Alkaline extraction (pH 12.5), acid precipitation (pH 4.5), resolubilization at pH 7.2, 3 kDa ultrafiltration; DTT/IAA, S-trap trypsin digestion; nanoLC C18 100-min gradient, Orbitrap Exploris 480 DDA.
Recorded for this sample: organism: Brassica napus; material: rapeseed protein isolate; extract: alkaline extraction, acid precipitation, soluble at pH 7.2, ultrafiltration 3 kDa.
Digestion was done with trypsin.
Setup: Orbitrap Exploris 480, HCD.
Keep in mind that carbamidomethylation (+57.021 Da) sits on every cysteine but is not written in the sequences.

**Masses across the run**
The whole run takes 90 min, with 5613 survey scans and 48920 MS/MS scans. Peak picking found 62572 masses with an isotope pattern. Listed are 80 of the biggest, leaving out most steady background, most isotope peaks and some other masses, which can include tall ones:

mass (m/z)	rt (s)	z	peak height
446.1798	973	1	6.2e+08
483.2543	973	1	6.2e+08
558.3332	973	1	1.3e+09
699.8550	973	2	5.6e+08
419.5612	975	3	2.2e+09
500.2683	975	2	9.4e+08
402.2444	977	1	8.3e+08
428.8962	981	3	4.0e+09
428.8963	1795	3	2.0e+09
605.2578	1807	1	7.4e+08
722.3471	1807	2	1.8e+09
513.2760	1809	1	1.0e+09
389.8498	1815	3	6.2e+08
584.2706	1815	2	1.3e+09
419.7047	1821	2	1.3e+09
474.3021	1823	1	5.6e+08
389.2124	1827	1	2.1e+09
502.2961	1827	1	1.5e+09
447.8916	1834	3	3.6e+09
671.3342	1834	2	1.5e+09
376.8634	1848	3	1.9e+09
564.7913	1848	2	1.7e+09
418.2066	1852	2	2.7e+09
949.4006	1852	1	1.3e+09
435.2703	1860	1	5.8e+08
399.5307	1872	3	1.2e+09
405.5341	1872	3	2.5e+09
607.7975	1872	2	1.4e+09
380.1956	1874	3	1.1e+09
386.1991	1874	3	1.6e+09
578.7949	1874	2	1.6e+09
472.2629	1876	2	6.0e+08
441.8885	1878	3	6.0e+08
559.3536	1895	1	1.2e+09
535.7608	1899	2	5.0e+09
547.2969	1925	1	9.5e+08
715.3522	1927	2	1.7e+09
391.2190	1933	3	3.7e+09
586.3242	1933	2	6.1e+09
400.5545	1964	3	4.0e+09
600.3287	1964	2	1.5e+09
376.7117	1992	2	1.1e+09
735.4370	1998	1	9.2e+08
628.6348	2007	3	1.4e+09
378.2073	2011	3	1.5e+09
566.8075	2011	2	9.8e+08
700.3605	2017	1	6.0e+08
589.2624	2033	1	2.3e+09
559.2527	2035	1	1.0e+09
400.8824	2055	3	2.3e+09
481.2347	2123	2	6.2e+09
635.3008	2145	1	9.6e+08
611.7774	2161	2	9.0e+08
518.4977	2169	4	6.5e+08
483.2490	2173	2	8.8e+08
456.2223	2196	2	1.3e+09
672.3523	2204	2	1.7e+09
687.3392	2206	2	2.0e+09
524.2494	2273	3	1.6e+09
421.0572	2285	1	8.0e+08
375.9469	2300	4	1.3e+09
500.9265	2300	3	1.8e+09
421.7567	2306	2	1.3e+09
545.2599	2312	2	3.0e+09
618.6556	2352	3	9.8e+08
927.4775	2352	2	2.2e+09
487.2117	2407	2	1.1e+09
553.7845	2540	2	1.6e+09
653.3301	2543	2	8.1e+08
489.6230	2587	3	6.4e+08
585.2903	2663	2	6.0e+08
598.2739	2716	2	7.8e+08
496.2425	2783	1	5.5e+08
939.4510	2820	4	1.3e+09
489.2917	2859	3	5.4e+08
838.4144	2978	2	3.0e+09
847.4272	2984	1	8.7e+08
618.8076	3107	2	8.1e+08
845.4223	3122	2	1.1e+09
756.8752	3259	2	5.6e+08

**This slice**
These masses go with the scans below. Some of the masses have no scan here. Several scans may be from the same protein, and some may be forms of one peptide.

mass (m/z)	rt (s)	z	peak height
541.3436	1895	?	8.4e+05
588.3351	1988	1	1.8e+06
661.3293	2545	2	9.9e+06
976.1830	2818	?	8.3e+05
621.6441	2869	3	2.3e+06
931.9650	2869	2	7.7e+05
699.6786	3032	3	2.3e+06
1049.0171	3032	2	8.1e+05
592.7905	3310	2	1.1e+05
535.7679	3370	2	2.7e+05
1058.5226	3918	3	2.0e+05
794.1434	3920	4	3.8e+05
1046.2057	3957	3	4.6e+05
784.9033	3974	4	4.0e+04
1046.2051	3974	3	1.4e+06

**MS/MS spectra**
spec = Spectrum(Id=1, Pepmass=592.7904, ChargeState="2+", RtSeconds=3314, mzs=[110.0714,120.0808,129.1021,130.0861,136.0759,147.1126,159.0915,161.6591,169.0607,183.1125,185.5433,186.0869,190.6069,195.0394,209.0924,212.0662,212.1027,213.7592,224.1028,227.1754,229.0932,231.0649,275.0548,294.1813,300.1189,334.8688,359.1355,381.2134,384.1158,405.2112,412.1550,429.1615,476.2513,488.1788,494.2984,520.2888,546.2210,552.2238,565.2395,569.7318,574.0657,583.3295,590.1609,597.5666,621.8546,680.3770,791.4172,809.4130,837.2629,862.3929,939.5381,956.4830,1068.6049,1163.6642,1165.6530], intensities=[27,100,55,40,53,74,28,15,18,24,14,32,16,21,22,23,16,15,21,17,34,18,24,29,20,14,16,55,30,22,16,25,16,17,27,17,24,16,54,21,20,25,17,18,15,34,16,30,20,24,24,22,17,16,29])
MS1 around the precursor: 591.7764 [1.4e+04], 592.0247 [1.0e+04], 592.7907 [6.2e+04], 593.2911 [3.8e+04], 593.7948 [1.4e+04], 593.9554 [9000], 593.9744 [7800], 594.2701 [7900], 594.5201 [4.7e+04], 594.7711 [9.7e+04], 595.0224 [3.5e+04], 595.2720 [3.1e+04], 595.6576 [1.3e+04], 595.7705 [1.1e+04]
Ions assigned:
120.0808 → imm(F)
129.1021 → y(1)-H2O
130.0861 → y(1)-NH3
147.1126 → y(1)
159.0915 → imm(W)
212.0662 → b(2)-NH3
229.0932 → b(2)
294.1813 → y(2)
359.1355 → b(3)-NH3
381.2134 → y(3)
405.2112 → y(6)²⁺
488.1788 → b(4)-NH3
494.2984 → y(4)
680.3770 → y(5)
809.4130 → y(6)
956.4830 → y(7)
Potential peptides: {"NNFEWISFK": "99%"}

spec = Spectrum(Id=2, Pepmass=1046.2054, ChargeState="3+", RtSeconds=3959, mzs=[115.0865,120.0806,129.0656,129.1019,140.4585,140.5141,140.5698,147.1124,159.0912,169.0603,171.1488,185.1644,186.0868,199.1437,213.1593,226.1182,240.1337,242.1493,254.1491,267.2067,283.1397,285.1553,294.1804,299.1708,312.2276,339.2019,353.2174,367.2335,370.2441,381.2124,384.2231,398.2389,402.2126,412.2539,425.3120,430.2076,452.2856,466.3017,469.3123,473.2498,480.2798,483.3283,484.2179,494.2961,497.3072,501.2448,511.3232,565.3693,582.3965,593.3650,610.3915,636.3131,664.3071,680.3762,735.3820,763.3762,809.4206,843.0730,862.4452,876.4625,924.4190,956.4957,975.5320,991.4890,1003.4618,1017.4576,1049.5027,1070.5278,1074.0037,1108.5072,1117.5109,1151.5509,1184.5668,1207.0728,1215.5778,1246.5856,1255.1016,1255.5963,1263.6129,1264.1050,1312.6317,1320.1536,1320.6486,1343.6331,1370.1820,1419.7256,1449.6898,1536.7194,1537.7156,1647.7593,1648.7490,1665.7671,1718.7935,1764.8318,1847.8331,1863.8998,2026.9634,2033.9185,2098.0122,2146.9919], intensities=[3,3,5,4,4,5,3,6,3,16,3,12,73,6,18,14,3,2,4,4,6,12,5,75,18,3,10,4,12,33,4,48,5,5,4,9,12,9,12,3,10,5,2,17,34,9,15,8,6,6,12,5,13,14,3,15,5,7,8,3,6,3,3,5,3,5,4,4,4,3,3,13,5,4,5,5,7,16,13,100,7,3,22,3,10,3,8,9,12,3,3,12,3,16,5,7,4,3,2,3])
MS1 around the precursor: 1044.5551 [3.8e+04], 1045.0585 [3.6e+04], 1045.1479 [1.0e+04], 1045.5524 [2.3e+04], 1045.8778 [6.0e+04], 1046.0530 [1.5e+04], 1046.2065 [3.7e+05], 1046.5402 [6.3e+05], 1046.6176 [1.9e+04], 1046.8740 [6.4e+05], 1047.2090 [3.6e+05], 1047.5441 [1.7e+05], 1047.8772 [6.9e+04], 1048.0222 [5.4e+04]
Compared with scan 1, this peptide measures about 1952.03 Da heavier. Shared peaks include scan 1's y(1), y(2), y(3), y(4), y(5) and y(6).
Ions assigned:
120.0806 → imm(F)
129.1019 → y(1)-H2O
147.1124 → y(1)
159.0912 → imm(W)
169.0603 → b(2)-NH3
171.1488 → internal VV-CO
185.1644 → internal LV-CO
186.0868 → b(2)
199.1437 → internal VV
213.1593 → internal LV
226.1182 → internal PQ
242.1493 → internal QL
283.1397 → internal PQG
294.1804 → y(2)
299.1708 → b(3)
312.2276 → internal LVV
339.2019 → internal IPQ
370.2441 → a(4)
381.2124 → y(3)
398.2389 → b(4)
425.3120 → internal LVVI
430.2076 → internal PQGF
469.3123 → a(5)
480.2798 → b(5)-NH3
494.2961 → y(4)
497.3072 → b(5)
501.2448 → internal PQGFA
582.3965 → a(6)
593.3650 → b(6)-NH3
610.3915 → b(6)
664.3071 → internal PQGFAY
680.3762 → y(5)
809.4206 → y(6)
1049.5027 → y(17)²⁺
1070.5278 → y(8)
1151.5509 → y(19)²⁺
1184.5668 → y(9)
1207.0728 → y(20)-NH3²⁺
1215.5778 → y(20)²⁺
1255.1016 → y(21)-H2O²⁺
1255.5963 → y(21)-NH3²⁺
1264.1050 → y(21)²⁺
1312.6317 → y(10)
1320.6486 → y(22)²⁺
1370.1820 → y(23)²⁺
1419.7256 → y(24)²⁺
1449.6898 → y(11)
1536.7194 → y(12)
1537.7156 → y(12)+i
1647.7593 → y(13)-H2O
1648.7490 → y(13)-NH3
1665.7671 → y(13)
1764.8318 → y(14)
1863.8998 → y(15)
2026.9634 → y(16)
2098.0122 → y(17)
Potential peptides: {"GQLVVIPQGFAYVVQ(deam)SHQNNFEWISFK": "98%"}

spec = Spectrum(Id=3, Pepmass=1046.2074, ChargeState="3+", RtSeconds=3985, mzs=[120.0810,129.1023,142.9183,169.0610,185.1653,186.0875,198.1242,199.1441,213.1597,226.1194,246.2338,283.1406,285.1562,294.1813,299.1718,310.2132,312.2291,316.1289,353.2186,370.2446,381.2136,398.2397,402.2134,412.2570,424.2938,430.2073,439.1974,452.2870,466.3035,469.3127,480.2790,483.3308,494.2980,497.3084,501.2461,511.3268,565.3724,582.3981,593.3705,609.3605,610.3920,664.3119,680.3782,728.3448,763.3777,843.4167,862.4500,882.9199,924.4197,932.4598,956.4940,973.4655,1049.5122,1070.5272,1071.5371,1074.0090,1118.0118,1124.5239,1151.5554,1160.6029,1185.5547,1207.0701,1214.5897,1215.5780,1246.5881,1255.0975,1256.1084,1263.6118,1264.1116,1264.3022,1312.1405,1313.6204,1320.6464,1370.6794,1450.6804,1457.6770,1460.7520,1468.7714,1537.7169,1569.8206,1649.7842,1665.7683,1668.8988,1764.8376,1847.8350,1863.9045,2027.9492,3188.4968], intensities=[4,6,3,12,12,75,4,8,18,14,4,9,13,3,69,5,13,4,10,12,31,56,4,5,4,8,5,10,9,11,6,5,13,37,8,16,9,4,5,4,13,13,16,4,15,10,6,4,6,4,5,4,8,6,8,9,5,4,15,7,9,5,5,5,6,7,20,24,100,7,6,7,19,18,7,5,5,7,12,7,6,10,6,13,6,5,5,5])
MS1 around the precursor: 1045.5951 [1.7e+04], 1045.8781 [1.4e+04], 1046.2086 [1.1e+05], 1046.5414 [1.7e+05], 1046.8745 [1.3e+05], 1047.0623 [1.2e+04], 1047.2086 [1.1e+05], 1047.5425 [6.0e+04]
The same precursor as scan 2 and at about the same time. A modification may sit on another residue here, which would move the fragments between the two sites. Shared peaks include scan 2's y(13), y(14), y(15), y(17)²⁺, y(19)²⁺, y(20)²⁺, y(21)²⁺ and y(22)²⁺.
Ions assigned:
120.0810 → imm(F)
129.1023 → y(1)-H2O
169.0610 → b(2)-NH3
185.1653 → internal LV-CO
186.0875 → b(2)
198.1242 → internal PQ-CO
199.1441 → internal VV
213.1597 → internal LV
226.1194 → internal PQ
283.1406 → internal PQG
294.1813 → y(2)
299.1718 → b(3)
310.2132 → internal VIP
312.2291 → internal LVV
316.1289 → internal EW
370.2446 → a(4)
381.2136 → y(3)
398.2397 → b(4)
430.2073 → internal PQGF
439.1974 → internal GFAY
469.3127 → a(5)
480.2790 → b(5)-NH3
494.2980 → y(4)
497.3084 → b(5)
501.2461 → internal PQGFA
582.3981 → a(6)
593.3705 → b(6)-NH3
610.3920 → b(6)
664.3119 → internal PQGFAY
680.3782 → y(5)
882.9199 → y(14)²⁺
932.4598 → y(15)²⁺
956.4940 → y(7)
1049.5122 → y(17)²⁺
1070.5272 → y(8)
1071.5371 → y(8)+i
1151.5554 → y(19)²⁺
1185.5547 → y(9)
1207.0701 → y(20)-NH3²⁺
1215.5780 → y(20)²⁺
1255.0975 → y(21)-H2O²⁺
1264.1116 → y(21)²⁺
1312.1405 → y(22)-NH3²⁺
1313.6204 → y(10)
1320.6464 → y(22)²⁺
1450.6804 → y(11)
1537.7169 → y(12)
1665.7683 → y(13)
1668.8988 → b(16)-H2O
1764.8376 → y(14)
1863.9045 → y(15)
Potential peptides: {"GQLVVIPQGFAYVVQSHQN(deam)NFEWISFK": "90%", "GQLVVIPQGFAYVVQSHQNN(deam)FEWISFK": "5%"}

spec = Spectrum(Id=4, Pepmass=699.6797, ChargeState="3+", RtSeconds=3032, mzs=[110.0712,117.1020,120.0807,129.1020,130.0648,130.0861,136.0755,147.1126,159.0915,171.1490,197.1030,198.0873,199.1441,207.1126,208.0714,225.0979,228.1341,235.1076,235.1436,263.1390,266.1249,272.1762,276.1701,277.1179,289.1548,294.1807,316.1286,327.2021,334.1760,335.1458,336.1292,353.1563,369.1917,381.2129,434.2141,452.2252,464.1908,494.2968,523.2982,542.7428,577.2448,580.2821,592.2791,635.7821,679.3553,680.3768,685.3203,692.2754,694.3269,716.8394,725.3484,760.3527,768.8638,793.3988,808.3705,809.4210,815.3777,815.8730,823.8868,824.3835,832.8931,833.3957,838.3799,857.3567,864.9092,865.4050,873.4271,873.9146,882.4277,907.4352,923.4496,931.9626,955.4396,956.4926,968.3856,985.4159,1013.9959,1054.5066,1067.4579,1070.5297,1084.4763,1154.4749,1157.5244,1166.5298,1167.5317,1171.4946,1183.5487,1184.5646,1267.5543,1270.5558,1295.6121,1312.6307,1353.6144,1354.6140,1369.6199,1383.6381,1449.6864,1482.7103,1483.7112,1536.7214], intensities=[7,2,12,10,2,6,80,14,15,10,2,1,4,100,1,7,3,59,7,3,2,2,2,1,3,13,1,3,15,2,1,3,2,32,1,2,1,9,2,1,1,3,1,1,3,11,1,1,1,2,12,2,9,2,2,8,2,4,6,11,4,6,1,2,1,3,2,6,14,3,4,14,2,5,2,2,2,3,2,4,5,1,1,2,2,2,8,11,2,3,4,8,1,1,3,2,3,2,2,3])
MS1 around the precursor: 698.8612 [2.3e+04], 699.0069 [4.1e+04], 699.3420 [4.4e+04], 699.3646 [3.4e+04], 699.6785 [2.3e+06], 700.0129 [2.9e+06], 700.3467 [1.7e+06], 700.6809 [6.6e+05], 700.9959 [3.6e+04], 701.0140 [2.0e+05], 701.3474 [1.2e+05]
Compared with scan 1, this peptide measures about 912.45 Da heavier. Shared peaks include that scan's y(1), y(2), y(3), y(4), y(5), y(6) and y(7).
Ions assigned:
110.0712 → imm(H)
120.0807 → imm(F)
129.1020 → y(1)-H2O
130.0861 → y(1)-NH3
136.0755 → imm(Y)
147.1126 → y(1)
159.0915 → imm(W)
171.1490 → internal VV-CO
197.1030 → internal SH-CO
199.1441 → internal VV
207.1126 → a(2)
225.0979 → internal SH
228.1341 → internal VQ
235.1076 → b(2)
235.1436 → internal YV-CO
263.1390 → internal YV
266.1249 → internal HQ
276.1701 → y(2)-H2O
277.1179 → internal FE
294.1807 → y(2)
316.1286 → internal EW
327.2021 → internal VVQ
334.1760 → b(3)
335.1458 → internal QSH-H2O
353.1563 → internal QSH
381.2129 → y(3)
452.2252 → internal VQSH
494.2968 → y(4)
680.3768 → y(5)
716.8394 → y(11)-NH3²⁺
725.3484 → y(11)²⁺
760.3527 → y(12)-NH3²⁺
768.8638 → y(12)²⁺
809.4210 → y(6)
823.8868 → y(13)-H2O²⁺
824.3835 → y(13)-NH3²⁺
832.8931 → y(13)²⁺
833.3957 → y(13)²⁺+i
873.4271 → y(14)-H2O²⁺
873.9146 → y(14)-NH3²⁺
882.4277 → y(14)²⁺
923.4496 → y(15)-NH3²⁺
931.9626 → y(15)²⁺
956.4926 → y(7)
1070.5297 → y(8)
1184.5646 → y(9)
1295.6121 → y(10)-NH3
1312.6307 → y(10)
1449.6864 → y(11)
1536.7214 → y(12)
Potential peptides: {"AYVVQSHQNNFEWISFK": "99%"}

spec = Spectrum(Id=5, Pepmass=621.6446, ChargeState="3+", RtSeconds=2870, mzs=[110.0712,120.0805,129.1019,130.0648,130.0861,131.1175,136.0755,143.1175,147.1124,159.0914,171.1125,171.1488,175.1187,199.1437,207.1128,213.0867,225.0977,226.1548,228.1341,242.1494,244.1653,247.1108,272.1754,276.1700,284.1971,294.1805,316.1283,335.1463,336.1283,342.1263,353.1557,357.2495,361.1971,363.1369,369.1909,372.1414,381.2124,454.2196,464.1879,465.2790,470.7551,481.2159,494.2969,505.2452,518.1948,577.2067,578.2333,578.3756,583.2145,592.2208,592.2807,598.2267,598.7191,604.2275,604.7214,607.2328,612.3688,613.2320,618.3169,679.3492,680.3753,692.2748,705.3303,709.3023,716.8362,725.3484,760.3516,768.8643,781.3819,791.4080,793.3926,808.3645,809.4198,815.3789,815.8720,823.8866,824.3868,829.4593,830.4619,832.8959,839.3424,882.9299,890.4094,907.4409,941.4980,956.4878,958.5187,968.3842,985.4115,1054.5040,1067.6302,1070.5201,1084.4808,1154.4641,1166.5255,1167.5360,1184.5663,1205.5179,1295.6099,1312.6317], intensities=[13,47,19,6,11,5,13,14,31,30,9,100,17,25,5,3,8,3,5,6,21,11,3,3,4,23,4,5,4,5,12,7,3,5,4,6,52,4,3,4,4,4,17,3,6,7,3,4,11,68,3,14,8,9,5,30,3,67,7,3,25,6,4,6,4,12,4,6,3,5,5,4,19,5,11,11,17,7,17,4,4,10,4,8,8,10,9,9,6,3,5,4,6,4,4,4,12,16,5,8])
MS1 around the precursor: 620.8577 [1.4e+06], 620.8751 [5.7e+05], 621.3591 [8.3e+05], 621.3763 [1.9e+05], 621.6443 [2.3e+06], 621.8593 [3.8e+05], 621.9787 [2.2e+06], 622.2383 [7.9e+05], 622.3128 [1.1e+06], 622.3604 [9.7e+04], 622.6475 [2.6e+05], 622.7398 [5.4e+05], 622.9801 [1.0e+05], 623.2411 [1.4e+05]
Compared with scan 4, the neutral mass is about 234.11 Da lighter. Recurring here: scan 4's y(6), y(7), y(8), y(9), y(10), y(11)²⁺, y(12)²⁺ and y(13)²⁺.
Ions assigned:
110.0712 → imm(H)
120.0805 → imm(F)
129.1019 → y(1)-H2O
130.0861 → y(1)-NH3
147.1124 → y(1)
159.0914 → imm(W)
171.1488 → a(2)
199.1437 → b(2)
225.0977 → internal SH
228.1341 → internal VQ
276.1700 → y(2)-H2O
294.1805 → y(2)
316.1283 → internal EW
335.1463 → internal QSH-H2O
353.1557 → internal QSH
381.2124 → y(3)
454.2196 → b(8)²⁺
481.2159 → internal QSHQ
494.2969 → y(4)
592.2807 → b(10)²⁺
679.3492 → b(6)
680.3753 → y(5)
716.8362 → y(11)-NH3²⁺
725.3484 → y(11)²⁺
760.3516 → y(12)-NH3²⁺
768.8643 → y(12)²⁺
791.4080 → y(6)-H2O
793.3926 → b(7)
809.4198 → y(6)
823.8866 → y(13)-H2O²⁺
824.3868 → y(13)-NH3²⁺
832.8959 → y(13)²⁺
890.4094 → b(8)-NH3
907.4409 → b(8)
956.4878 → y(7)
1054.5040 → b(9)
1070.5201 → y(8)
1166.5255 → b(10)-NH3
1167.5360 → y(9)-NH3
1184.5663 → y(9)
1295.6099 → y(10)-NH3
1312.6317 → y(10)
Potential peptides: {"VVQSHQNNFEWISFK": "99%"}

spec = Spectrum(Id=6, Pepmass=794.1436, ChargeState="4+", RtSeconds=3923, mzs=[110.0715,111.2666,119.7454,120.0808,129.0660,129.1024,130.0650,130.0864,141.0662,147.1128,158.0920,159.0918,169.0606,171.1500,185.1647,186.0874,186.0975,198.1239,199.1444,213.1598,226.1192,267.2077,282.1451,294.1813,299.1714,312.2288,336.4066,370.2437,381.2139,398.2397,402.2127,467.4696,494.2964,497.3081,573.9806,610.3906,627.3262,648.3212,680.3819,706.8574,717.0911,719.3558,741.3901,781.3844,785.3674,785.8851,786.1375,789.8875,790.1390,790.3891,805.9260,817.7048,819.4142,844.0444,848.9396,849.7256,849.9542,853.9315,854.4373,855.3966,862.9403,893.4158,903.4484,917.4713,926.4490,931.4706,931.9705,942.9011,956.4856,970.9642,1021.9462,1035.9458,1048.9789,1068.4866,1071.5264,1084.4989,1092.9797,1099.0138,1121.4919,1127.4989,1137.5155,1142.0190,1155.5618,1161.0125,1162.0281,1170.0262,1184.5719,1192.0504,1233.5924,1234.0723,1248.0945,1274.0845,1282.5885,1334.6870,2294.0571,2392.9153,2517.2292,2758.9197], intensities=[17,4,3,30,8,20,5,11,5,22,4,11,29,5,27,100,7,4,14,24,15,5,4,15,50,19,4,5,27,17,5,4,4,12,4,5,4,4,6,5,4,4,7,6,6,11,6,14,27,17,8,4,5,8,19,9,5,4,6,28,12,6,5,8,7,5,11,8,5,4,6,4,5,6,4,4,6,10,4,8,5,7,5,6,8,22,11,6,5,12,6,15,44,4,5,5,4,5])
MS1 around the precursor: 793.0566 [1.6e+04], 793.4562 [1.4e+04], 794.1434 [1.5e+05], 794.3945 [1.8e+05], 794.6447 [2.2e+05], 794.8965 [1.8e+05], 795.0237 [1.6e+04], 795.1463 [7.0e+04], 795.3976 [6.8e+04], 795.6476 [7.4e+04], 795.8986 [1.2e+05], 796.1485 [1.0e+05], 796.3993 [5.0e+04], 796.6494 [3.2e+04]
Ions assigned: none
Potential peptides: not identified

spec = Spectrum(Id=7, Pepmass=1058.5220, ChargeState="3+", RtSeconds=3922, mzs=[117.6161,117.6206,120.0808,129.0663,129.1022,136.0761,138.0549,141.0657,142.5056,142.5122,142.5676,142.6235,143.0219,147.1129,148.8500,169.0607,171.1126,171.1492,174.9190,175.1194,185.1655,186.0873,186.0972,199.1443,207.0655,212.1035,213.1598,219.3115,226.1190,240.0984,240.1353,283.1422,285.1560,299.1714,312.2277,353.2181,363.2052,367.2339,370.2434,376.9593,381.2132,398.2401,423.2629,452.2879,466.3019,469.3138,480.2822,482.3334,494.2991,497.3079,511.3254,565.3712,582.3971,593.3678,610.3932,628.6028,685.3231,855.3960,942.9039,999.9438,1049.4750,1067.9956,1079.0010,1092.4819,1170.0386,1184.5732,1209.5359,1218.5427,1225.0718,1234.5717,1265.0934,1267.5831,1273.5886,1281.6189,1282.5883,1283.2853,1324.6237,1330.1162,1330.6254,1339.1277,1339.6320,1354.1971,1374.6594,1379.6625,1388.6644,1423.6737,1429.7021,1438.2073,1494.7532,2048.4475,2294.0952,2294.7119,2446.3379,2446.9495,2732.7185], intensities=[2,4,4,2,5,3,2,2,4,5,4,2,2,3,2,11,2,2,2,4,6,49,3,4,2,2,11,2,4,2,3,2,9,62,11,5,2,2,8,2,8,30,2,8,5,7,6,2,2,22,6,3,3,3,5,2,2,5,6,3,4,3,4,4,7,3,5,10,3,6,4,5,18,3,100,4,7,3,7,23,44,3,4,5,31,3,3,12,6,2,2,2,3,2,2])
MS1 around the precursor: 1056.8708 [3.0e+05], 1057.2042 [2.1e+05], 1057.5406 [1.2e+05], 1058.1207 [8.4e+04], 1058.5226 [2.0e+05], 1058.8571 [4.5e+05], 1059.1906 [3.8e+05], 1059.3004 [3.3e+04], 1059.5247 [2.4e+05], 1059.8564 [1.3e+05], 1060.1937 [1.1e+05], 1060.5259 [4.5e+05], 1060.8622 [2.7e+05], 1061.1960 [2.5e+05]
Ions assigned:
120.0808 → imm(F)
129.1022 → y(1)-H2O
136.0761 → imm(Y)
147.1129 → y(1)
169.0607 → b(2)-NH3
171.1492 → internal VV-CO
185.1655 → internal LV-CO
186.0873 → b(2)
199.1443 → internal VV
213.1598 → internal LV
226.1190 → internal PQ
283.1422 → internal PQG
299.1714 → b(3)
312.2277 → internal LVV
363.2052 → y(3)-H2O
370.2434 → a(4)
381.2132 → y(3)
398.2401 → b(4)
469.3138 → a(5)
480.2822 → b(5)-NH3
494.2991 → y(4)
497.3079 → b(5)
582.3971 → a(6)
593.3678 → b(6)-NH3
610.3932 → b(6)
1067.9956 → y(17)²⁺
1170.0386 → y(19)²⁺
1273.5886 → y(21)-H2O²⁺
1282.5883 → y(21)²⁺
1330.1162 → y(22)-H2O²⁺
1330.6254 → y(22)-NH3²⁺
1339.1277 → y(22)²⁺
1339.6320 → y(22)²⁺+i
1379.6625 → y(23)-H2O²⁺
1388.6644 → y(23)²⁺
1438.2073 → y(24)²⁺
1494.7532 → y(25)²⁺
Potential peptides: {"GQLVVIPQGFAYVVQSHQNNFEWISFK + a calcium ion in place of two protons (+37.947 Da) (site open)": "40%"}

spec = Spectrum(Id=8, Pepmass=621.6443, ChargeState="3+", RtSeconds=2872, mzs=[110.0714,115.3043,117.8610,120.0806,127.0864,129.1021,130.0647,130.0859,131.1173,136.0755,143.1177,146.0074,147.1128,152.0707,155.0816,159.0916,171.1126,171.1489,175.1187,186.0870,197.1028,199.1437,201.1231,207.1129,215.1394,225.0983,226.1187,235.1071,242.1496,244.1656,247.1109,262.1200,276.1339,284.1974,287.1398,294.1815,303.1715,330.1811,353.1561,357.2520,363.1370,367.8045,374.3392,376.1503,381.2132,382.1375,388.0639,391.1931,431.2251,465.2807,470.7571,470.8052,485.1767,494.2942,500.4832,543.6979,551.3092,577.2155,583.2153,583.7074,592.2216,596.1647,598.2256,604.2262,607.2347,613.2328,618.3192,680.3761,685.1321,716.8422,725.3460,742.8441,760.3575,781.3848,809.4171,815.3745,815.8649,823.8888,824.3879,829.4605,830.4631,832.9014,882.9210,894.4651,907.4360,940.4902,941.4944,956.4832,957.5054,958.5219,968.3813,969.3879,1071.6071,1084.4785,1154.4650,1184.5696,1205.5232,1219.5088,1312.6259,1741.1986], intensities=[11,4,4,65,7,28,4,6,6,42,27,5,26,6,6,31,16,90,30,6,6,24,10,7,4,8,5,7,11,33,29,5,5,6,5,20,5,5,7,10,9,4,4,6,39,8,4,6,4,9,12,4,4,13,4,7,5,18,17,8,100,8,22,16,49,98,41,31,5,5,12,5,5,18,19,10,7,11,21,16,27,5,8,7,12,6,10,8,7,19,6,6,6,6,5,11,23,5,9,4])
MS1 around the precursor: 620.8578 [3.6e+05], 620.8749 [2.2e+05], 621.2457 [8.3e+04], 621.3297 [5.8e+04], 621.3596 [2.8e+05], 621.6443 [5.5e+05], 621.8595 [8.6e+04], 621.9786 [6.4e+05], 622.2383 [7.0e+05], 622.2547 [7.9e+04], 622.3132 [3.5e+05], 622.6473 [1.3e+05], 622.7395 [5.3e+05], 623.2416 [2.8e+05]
Same precursor as scan 5 and at about the same time. Recurring here: scan 5's y(4), y(5), y(6), y(7), y(9), y(10), y(11)²⁺ and y(13)²⁺.
Ions assigned:
110.0714 → imm(H)
120.0806 → imm(F)
129.1021 → y(1)-H2O
130.0859 → y(1)-NH3
147.1128 → y(1)
159.0916 → imm(W)
171.1489 → a(2)
199.1437 → b(2)
294.1815 → y(2)
353.1561 → internal QSH
381.2132 → y(3)
494.2942 → y(4)
680.3761 → y(5)
716.8422 → y(11)-NH3²⁺
725.3460 → y(11)²⁺
760.3575 → y(12)-NH3²⁺
809.4171 → y(6)
823.8888 → y(13)-H2O²⁺
824.3879 → y(13)-NH3²⁺
832.9014 → y(13)²⁺
907.4360 → b(8)
956.4832 → y(7)
1184.5696 → y(9)
1312.6259 → y(10)
Potential peptides: {"VVQSHQNNFEWISFK": "99%"}

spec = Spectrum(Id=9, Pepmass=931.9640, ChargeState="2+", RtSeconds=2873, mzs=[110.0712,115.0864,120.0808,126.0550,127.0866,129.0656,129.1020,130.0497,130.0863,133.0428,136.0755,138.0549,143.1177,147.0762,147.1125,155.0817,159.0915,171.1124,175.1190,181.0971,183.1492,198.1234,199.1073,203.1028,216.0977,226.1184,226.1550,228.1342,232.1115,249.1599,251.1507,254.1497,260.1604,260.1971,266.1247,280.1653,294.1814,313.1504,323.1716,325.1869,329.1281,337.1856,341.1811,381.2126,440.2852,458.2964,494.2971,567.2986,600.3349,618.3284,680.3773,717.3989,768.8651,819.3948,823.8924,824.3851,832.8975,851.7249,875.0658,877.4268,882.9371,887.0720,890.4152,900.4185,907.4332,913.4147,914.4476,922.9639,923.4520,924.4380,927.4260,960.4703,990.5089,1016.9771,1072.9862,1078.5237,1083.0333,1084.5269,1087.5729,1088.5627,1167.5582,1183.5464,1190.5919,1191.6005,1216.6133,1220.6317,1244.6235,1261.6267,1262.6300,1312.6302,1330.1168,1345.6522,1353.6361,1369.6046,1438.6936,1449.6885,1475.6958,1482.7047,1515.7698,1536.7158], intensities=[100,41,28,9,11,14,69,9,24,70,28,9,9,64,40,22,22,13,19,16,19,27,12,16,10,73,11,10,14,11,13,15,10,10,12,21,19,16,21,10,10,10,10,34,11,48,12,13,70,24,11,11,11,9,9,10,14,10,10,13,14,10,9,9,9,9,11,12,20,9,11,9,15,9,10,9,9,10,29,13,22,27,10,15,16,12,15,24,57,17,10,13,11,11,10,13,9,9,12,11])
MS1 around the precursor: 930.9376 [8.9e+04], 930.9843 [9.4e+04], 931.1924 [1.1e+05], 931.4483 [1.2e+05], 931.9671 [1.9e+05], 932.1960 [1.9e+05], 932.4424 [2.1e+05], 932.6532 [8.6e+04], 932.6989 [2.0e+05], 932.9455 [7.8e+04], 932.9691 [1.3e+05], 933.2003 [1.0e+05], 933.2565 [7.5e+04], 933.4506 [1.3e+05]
The same neutral mass as scan 5, at another charge and at about the same time. The peaks in common include that scan's y(1), y(2), y(3), y(4), y(5), y(10), y(12)²⁺ and y(13)²⁺.
Ions assigned:
110.0712 → imm(H)
120.0808 → imm(F)
129.1020 → y(1)-H2O
130.0863 → y(1)-NH3
147.1125 → y(1)
159.0915 → imm(W)
294.1814 → y(2)
381.2126 → y(3)
494.2971 → y(4)
680.3773 → y(5)
768.8651 → y(12)²⁺
823.8924 → y(13)-H2O²⁺
824.3851 → y(13)-NH3²⁺
832.8975 → y(13)²⁺
890.4152 → b(8)-NH3
907.4332 → b(8)
922.9639 → prec-H2O²⁺
923.4520 → prec-NH3²⁺
1167.5582 → y(9)-NH3
1183.5464 → b(10)
1312.6302 → y(10)
1449.6885 → y(11)
1482.7047 → b(12)
1536.7158 → y(12)
Potential peptides: {"VVQSHQNNFEWISFK": "99%"}

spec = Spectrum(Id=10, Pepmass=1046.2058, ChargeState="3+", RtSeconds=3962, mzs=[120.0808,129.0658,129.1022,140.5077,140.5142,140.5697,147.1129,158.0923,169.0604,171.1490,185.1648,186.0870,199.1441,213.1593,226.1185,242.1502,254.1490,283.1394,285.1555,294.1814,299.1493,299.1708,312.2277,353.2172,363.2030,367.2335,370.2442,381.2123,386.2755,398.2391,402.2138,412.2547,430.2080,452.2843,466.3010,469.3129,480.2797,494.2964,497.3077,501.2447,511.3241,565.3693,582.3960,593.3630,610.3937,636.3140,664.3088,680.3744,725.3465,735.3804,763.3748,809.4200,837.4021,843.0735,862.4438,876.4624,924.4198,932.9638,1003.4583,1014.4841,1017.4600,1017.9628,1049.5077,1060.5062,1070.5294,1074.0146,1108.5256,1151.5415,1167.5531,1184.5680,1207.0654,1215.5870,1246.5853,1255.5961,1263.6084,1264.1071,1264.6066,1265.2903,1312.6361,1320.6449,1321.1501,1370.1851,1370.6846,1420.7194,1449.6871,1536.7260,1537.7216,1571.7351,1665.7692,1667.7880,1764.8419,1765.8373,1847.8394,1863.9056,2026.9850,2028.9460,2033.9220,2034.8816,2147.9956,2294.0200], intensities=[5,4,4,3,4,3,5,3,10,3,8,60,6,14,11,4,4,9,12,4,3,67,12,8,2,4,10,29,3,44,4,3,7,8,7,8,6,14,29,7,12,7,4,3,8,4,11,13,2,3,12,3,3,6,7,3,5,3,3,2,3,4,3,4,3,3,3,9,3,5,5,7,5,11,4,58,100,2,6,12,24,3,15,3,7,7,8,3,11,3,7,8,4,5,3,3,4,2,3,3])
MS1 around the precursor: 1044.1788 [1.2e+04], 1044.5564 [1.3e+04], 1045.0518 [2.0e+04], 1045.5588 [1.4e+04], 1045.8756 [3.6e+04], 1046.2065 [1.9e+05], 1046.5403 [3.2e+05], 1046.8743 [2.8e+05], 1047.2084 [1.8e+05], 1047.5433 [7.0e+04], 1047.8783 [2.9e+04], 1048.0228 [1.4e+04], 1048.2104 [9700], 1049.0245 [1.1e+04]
The same precursor as scan 2 and at about the same time. Shared peaks include that scan's y(15), y(16), y(17)²⁺, y(19)²⁺, y(20)²⁺, y(21)²⁺, y(22)²⁺ and y(23)²⁺.
Ions assigned:
120.0808 → imm(F)
129.1022 → y(1)-H2O
147.1129 → y(1)
158.0923 → a(2)
169.0604 → b(2)-NH3
171.1490 → internal VV-CO
185.1648 → internal LV-CO
186.0870 → b(2)
199.1441 → internal VV
213.1593 → internal LV
226.1185 → internal PQ
242.1502 → internal QL
283.1394 → internal PQG
294.1814 → y(2)
299.1708 → b(3)
312.2277 → internal LVV
363.2030 → y(3)-H2O
370.2442 → a(4)
381.2123 → y(3)
398.2391 → b(4)
430.2080 → internal PQGF
469.3129 → a(5)
480.2797 → b(5)-NH3
494.2964 → y(4)
497.3077 → b(5)
501.2447 → internal PQGFA
582.3960 → a(6)
593.3630 → b(6)-NH3
610.3937 → b(6)
664.3088 → internal PQGFAY
680.3744 → y(5)
725.3465 → y(11)²⁺
809.4200 → y(6)
1049.5077 → y(17)²⁺
1070.5294 → y(8)
1151.5415 → y(19)²⁺
1167.5531 → y(9)-NH3
1184.5680 → y(9)
1207.0654 → y(20)-NH3²⁺
1215.5870 → y(20)²⁺
1255.5961 → y(21)-NH3²⁺
1264.1071 → y(21)²⁺
1264.6066 → y(21)²⁺+i
1312.6361 → y(10)
1320.6449 → y(22)²⁺
1321.1501 → y(22)²⁺+i
1370.1851 → y(23)²⁺
1449.6871 → y(11)
1536.7260 → y(12)
1537.7216 → y(12)+i
1665.7692 → y(13)
1764.8419 → y(14)
1765.8373 → y(14)+i
1863.9056 → y(15)
2026.9850 → y(16)
Potential peptides: {"GQLVVIPQGFAYVVQ(deam)SHQNNFEWISFK": "98%"}

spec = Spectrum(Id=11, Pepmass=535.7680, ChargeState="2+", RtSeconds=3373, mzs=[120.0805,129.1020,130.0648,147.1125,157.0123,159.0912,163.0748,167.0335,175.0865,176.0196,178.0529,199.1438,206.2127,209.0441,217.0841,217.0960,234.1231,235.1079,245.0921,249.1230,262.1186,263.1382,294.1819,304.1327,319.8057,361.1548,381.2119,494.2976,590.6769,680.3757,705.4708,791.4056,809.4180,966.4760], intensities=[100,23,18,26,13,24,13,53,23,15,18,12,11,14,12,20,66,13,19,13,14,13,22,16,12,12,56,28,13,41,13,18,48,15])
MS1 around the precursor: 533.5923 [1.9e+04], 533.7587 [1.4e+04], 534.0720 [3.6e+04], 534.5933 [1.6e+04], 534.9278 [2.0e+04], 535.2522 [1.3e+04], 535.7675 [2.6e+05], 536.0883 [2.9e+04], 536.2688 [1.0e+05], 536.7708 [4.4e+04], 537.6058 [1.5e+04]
Against scan 1, this peptide measures about 114.04 Da lighter. The peaks in common include that scan's y(1), y(2), y(3), y(4), y(5) and y(6).
Ions assigned:
120.0805 → imm(F)
129.1020 → y(1)-H2O
147.1125 → y(1)
159.0912 → imm(W)
217.0960 → internal SF-H2O
234.1231 → a(2)
235.1079 → internal SF
245.0921 → b(2)-NH3
262.1186 → b(2)
294.1819 → y(2)
381.2119 → y(3)
494.2976 → y(4)
680.3757 → y(5)
791.4056 → y(6)-H2O
809.4180 → y(6)
Potential peptides: {"NFEWISFK": "99%"}

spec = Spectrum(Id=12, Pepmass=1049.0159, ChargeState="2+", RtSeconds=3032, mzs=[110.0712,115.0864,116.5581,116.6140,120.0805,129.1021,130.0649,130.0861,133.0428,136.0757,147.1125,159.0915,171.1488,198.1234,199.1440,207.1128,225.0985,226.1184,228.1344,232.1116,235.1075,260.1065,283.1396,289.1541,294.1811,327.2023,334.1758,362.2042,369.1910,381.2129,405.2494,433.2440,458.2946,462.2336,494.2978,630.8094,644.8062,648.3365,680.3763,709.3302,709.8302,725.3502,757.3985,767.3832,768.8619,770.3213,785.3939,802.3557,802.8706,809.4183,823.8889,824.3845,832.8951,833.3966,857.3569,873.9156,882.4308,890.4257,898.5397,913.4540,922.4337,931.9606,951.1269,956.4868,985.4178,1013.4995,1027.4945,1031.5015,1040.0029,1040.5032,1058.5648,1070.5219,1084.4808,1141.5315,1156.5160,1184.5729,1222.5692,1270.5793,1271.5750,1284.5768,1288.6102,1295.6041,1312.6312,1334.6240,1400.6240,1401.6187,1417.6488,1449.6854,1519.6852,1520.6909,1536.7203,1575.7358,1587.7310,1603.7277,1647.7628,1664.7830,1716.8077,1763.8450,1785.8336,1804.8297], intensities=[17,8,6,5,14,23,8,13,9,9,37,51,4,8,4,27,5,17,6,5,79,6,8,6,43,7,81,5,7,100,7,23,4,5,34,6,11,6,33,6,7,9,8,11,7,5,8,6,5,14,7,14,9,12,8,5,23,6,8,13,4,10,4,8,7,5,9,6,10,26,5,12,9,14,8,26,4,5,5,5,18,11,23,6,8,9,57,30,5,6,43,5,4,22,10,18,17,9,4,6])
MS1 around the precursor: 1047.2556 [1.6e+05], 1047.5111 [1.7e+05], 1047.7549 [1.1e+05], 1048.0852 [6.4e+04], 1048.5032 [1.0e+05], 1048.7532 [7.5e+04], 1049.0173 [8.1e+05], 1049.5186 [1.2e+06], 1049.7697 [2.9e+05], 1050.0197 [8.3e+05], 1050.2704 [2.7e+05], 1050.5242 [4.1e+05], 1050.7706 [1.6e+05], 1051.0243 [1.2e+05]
The same neutral mass as scan 4, at another charge and at about the same time. Recurring here: that scan's y(10), y(11), y(11)²⁺, y(12), y(12)²⁺, y(13)²⁺, y(14)²⁺ and y(15)²⁺.
Ions assigned:
110.0712 → imm(H)
120.0805 → imm(F)
129.1021 → y(1)-H2O
130.0861 → y(1)-NH3
136.0757 → imm(Y)
147.1125 → y(1)
159.0915 → imm(W)
171.1488 → internal VV-CO
199.1440 → internal VV
207.1128 → a(2)
225.0985 → internal SH
228.1344 → internal VQ
235.1075 → b(2)
294.1811 → y(2)
327.2023 → internal VVQ
334.1758 → b(3)
362.2042 → internal YVV
381.2129 → y(3)
405.2494 → a(4)
433.2440 → b(4)
494.2978 → y(4)
644.8062 → b(11)²⁺
648.3365 → b(6)
680.3763 → y(5)
709.3302 → b(12)²⁺
709.8302 → b(12)²⁺+i
725.3502 → y(11)²⁺
757.3985 → a(7)
767.3832 → b(7)-H2O
768.8619 → y(12)²⁺
785.3939 → b(7)
809.4183 → y(6)
823.8889 → y(13)-H2O²⁺
824.3845 → y(13)-NH3²⁺
832.8951 → y(13)²⁺
833.3966 → y(13)²⁺+i
873.9156 → y(14)-NH3²⁺
882.4308 → y(14)²⁺
913.4540 → b(8)
931.9606 → y(15)²⁺
956.4868 → y(7)
1013.4995 → y(16)²⁺
1027.4945 → b(9)
1040.0029 → prec-H2O²⁺
1040.5032 → prec-NH3²⁺
1070.5219 → y(8)
1141.5315 → b(10)
1184.5729 → y(9)
1271.5750 → b(11)-NH3
1288.6102 → b(11)
1295.6041 → y(10)-NH3
1312.6312 → y(10)
1400.6240 → b(12)-NH3
1401.6187 → b(12)-NH3+i
1417.6488 → b(12)
1449.6854 → y(11)
1519.6852 → y(12)-NH3
1520.6909 → y(12)-NH3+i
1536.7203 → y(12)
1575.7358 → a(13)
1603.7277 → b(13)
1647.7628 → y(13)-NH3
1664.7830 → y(13)
1716.8077 → b(14)
1763.8450 → y(14)
1785.8336 → b(15)-H2O
Potential peptides: {"AYVVQSHQNNFEWISFK": "99%"}

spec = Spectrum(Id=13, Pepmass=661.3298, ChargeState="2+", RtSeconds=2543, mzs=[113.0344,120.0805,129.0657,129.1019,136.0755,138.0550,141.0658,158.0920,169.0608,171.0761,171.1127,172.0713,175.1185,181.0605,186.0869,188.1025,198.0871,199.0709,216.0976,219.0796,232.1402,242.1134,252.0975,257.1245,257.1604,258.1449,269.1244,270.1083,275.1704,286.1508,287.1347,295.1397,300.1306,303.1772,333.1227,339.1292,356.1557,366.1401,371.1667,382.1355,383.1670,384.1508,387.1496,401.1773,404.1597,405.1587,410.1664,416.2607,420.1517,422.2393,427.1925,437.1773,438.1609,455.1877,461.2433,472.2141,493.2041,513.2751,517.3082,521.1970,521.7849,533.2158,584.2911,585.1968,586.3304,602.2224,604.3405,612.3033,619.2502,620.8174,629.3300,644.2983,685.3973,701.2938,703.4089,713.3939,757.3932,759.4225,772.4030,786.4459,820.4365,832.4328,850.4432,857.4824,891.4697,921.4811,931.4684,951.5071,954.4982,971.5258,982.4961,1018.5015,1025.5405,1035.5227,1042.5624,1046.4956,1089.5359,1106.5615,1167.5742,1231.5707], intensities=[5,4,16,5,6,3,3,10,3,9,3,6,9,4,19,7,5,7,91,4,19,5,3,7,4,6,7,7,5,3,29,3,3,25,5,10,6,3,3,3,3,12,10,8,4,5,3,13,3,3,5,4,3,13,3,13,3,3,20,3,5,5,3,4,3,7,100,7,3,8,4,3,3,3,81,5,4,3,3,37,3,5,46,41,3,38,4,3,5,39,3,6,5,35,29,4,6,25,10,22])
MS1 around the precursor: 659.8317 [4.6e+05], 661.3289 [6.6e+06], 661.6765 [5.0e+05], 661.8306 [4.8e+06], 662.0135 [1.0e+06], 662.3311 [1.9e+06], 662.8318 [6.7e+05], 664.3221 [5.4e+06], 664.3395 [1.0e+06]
Ions assigned:
129.0657 → internal AG
158.0920 → y(1)-NH3
175.1185 → y(1)
186.0869 → internal NA
188.1025 → a(2)
198.0871 → b(2)-H2O
199.0709 → b(2)-NH3
216.0976 → b(2)
219.0796 → internal AM(ox)
232.1402 → y(2)
257.1245 → internal ANA
269.1244 → b(3)-H2O
270.1083 → b(3)-NH3
286.1508 → y(3)-NH3
287.1347 → b(3)
300.1306 → internal NAN
303.1772 → y(3)
333.1227 → internal NAM(ox)
371.1667 → internal NANA
383.1670 → b(4)-H2O
384.1508 → b(4)-NH3
401.1773 → b(4)
404.1597 → internal ANAM(ox)
416.2607 → y(4)
455.1877 → b(5)-NH3
461.2433 → y(9)²⁺
472.2141 → b(5)
517.3082 → y(5)
586.3304 → y(6)-H2O
602.2224 → b(6)-NH3
604.3405 → y(6)
619.2502 → b(6)
629.3300 → prec-CH4SO²⁺
685.3973 → y(7)-H2O
701.2938 → b(7)-NH3
703.4089 → y(7)
786.4459 → y(8)-CH4SO
832.4328 → y(8)-H2O
850.4432 → y(8)
857.4824 → y(9)-CH4SO
921.4811 → y(9)
971.5258 → y(10)-CH4SO
1018.5015 → y(10)-NH3
1035.5227 → y(10)
1042.5624 → y(11)-CH4SO
1089.5359 → y(11)-NH3
1106.5615 → y(11)
Potential peptides: {"TNANAM(ox)VSTLAGR": "99%"}

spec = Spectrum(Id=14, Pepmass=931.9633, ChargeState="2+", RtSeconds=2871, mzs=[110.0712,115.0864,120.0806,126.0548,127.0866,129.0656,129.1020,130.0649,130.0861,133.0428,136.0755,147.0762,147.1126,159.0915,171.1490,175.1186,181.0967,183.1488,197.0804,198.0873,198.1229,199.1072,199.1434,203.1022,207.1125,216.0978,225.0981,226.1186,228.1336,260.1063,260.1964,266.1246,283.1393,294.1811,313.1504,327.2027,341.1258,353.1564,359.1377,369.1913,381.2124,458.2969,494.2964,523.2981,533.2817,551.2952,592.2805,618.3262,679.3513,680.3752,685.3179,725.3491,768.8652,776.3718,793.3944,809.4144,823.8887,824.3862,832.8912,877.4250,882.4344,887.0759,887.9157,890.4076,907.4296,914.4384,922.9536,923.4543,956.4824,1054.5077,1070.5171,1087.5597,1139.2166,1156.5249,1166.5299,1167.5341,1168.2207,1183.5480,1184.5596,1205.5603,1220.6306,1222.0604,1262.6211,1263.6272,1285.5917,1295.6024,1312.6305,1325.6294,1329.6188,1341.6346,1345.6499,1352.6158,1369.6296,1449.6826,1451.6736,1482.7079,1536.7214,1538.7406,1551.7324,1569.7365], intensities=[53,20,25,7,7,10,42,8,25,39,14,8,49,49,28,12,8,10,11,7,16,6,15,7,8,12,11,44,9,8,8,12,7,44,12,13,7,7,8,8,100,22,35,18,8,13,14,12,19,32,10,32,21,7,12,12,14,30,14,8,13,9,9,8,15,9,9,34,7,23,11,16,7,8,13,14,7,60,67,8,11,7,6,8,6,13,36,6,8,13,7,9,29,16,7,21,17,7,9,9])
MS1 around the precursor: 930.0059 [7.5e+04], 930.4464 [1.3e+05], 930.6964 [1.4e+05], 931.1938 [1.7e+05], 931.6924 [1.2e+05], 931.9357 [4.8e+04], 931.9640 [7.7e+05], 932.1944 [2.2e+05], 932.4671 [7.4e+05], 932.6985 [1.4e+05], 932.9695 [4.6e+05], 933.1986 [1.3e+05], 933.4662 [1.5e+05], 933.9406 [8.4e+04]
The same neutral mass as scan 5, at another charge and at about the same time. Recurring here: scan 5's y(6), y(7), y(8), y(9), y(10), y(11)²⁺, y(12)²⁺ and y(13)²⁺.
Ions assigned:
110.0712 → imm(H)
120.0806 → imm(F)
129.1020 → y(1)-H2O
130.0861 → y(1)-NH3
147.1126 → y(1)
159.0915 → imm(W)
171.1490 → a(2)
198.0873 → internal QS-H2O
199.1434 → b(2)
216.0978 → internal QS
225.0981 → internal SH
228.1336 → internal VQ
266.1246 → internal HQ
294.1811 → y(2)
327.2027 → b(3)
353.1564 → internal QSH
381.2124 → y(3)
494.2964 → y(4)
523.2981 → a(5)
533.2817 → b(5)-H2O
551.2952 → b(5)
592.2805 → b(10)²⁺
679.3513 → b(6)
680.3752 → y(5)
685.3179 → b(11)²⁺
725.3491 → y(11)²⁺
768.8652 → y(12)²⁺
776.3718 → b(7)-NH3
793.3944 → b(7)
809.4144 → y(6)
823.8887 → y(13)-H2O²⁺
824.3862 → y(13)-NH3²⁺
832.8912 → y(13)²⁺
882.4344 → y(14)²⁺
890.4076 → b(8)-NH3
907.4296 → b(8)
922.9536 → prec-H2O²⁺
923.4543 → prec-NH3²⁺
956.4824 → y(7)
1054.5077 → b(9)
1070.5171 → y(8)
1166.5299 → b(10)-NH3
1167.5341 → y(9)-NH3
1183.5480 → b(10)
1184.5596 → y(9)
1295.6024 → y(10)-NH3
1312.6305 → y(10)
1341.6346 → a(11)
1352.6158 → b(11)-NH3
1369.6296 → b(11)
1449.6826 → y(11)
1482.7079 → b(12)
1536.7214 → y(12)
1551.7324 → b(13)-H2O
1569.7365 → b(13)
Potential peptides: {"VVQSHQNNFEWISFK": "99%"}

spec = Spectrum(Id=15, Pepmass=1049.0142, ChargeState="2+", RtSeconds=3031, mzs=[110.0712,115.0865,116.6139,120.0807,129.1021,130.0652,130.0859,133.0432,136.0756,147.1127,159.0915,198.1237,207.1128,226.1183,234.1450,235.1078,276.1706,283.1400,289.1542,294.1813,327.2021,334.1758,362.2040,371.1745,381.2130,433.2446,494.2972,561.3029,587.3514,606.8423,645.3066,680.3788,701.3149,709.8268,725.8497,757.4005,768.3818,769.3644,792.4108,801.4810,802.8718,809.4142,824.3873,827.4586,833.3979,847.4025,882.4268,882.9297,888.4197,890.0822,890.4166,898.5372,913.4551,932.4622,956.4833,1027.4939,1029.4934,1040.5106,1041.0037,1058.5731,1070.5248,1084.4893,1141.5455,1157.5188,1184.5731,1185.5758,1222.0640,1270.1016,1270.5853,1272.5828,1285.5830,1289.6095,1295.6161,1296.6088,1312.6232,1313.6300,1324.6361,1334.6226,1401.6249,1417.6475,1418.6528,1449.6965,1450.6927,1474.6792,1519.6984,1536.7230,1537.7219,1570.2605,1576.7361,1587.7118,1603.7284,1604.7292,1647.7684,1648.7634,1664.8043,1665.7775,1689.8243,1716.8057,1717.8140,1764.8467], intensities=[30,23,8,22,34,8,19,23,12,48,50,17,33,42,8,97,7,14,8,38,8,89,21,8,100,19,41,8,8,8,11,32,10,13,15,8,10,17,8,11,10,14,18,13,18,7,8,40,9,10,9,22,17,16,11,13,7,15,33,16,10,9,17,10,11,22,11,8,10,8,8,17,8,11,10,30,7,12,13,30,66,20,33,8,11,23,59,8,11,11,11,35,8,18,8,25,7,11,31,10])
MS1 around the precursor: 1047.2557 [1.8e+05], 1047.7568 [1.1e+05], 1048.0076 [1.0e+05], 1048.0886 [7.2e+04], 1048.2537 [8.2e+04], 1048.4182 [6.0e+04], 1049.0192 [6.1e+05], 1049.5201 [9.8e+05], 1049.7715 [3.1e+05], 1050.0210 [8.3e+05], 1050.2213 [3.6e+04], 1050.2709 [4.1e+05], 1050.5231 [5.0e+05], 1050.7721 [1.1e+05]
Same precursor as scan 12 and at about the same time. Shared peaks include that scan's y(6), y(7), y(8), y(9), y(10), y(11), y(12) and y(14)²⁺.
Ions assigned:
110.0712 → imm(H)
120.0807 → imm(F)
129.1021 → y(1)-H2O
130.0859 → y(1)-NH3
136.0756 → imm(Y)
147.1127 → y(1)
159.0915 → imm(W)
207.1128 → a(2)
235.1078 → b(2)
276.1706 → y(2)-H2O
294.1813 → y(2)
327.2021 → internal VVQ
334.1758 → b(3)
381.2130 → y(3)
433.2446 → b(4)
494.2972 → y(4)
561.3029 → b(5)
680.3788 → y(5)
809.4142 → y(6)
824.3873 → y(13)-NH3²⁺
882.4268 → y(14)²⁺
913.4551 → b(8)
956.4833 → y(7)
1027.4939 → b(9)
1070.5248 → y(8)
1141.5455 → b(10)
1184.5731 → y(9)
1270.5853 → b(11)-H2O
1295.6161 → y(10)-NH3
1296.6088 → y(10)-NH3+i
1312.6232 → y(10)
1417.6475 → b(12)
1449.6965 → y(11)
1450.6927 → y(11)+i
1519.6984 → y(12)-NH3
1536.7230 → y(12)
1603.7284 → b(13)
1647.7684 → y(13)-NH3
1716.8057 → b(14)
Potential peptides: {"AYVVQSHQNNFEWISFK": "99%"}

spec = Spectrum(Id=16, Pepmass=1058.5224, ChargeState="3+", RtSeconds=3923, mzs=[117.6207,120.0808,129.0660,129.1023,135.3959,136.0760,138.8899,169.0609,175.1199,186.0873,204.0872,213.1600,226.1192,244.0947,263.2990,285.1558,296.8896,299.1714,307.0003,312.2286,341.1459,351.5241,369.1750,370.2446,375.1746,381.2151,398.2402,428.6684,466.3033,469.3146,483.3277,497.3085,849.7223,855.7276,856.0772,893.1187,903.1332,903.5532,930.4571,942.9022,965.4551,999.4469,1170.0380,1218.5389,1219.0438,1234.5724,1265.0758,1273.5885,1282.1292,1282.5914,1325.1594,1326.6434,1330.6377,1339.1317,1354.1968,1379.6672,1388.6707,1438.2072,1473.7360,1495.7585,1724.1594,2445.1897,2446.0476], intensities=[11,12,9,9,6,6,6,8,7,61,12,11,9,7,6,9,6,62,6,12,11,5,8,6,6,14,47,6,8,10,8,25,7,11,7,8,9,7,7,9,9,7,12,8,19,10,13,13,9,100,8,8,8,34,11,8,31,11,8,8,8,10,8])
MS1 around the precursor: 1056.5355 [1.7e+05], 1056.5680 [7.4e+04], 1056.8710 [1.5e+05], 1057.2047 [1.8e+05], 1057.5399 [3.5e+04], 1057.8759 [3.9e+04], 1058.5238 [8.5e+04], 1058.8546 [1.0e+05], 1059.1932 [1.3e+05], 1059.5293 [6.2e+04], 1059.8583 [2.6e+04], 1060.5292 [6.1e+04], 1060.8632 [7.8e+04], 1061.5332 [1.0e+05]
Ions assigned:
120.0808 → imm(F)
129.1023 → y(1)-H2O
136.0760 → imm(Y)
169.0609 → b(2)-NH3
186.0873 → b(2)
213.1600 → internal LV
226.1192 → internal PQ
299.1714 → b(3)
312.2286 → internal LVV
370.2446 → a(4)
381.2151 → y(3)
398.2402 → b(4)
469.3146 → a(5)
497.3085 → b(5)
1170.0380 → y(19)²⁺
1273.5885 → y(21)-H2O²⁺
1282.5914 → y(21)²⁺
1330.6377 → y(22)-NH3²⁺
1339.1317 → y(22)²⁺
1379.6672 → y(23)-H2O²⁺
1388.6707 → y(23)²⁺
1438.2072 → y(24)²⁺
Potential peptides: {"GQLVVIPQGFAYVVQSHQNNFEWISFK with a calcium ion in place of two protons (+37.947 Da) (unlocalised)": "40%"}

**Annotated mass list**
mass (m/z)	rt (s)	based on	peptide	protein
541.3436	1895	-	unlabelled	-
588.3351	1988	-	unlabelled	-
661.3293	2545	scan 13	TNANAM(ox)VSTLAGR	CRU1
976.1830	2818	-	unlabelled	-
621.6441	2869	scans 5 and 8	VVQSHQNNFEWISFK	CRU1
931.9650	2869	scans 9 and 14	VVQSHQNNFEWISFK	CRU1
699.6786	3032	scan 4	AYVVQSHQNNFEWISFK	CRU1
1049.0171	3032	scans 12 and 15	AYVVQSHQNNFEWISFK	CRU1
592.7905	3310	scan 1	NNFEWISFK	CRU1
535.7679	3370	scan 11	NFEWISFK	CRU1
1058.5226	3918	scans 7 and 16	GQLVVIPQGFAYVVQSHQNNFEWISFK and a calcium ion in place of two protons (+37.947 Da), position not fixed by the fragments (only a guess)	CRU1, if the peptide is right
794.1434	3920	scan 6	unlabelled	-
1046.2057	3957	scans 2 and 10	GQLVVIPQGFAYVVQ(deam)SHQNNFEWISFK	CRU1
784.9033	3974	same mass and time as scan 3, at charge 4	GQLVVIPQGFAYVVQSHQN(deam)NFEWISFK (site uncertain)	CRU1
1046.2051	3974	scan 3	GQLVVIPQGFAYVVQSHQN(deam)NFEWISFK (site uncertain)	CRU1

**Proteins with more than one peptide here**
- Scans 1, 2, 3, 4, 5, 8, 9, 10, 11, 12, 13, 14 and 15: 6 peptides of Cruciferin CRU1 (CRU1, P33525). These scans cover residues 418-457 of its 509 residues. Scans 7 and 16 may belong here too.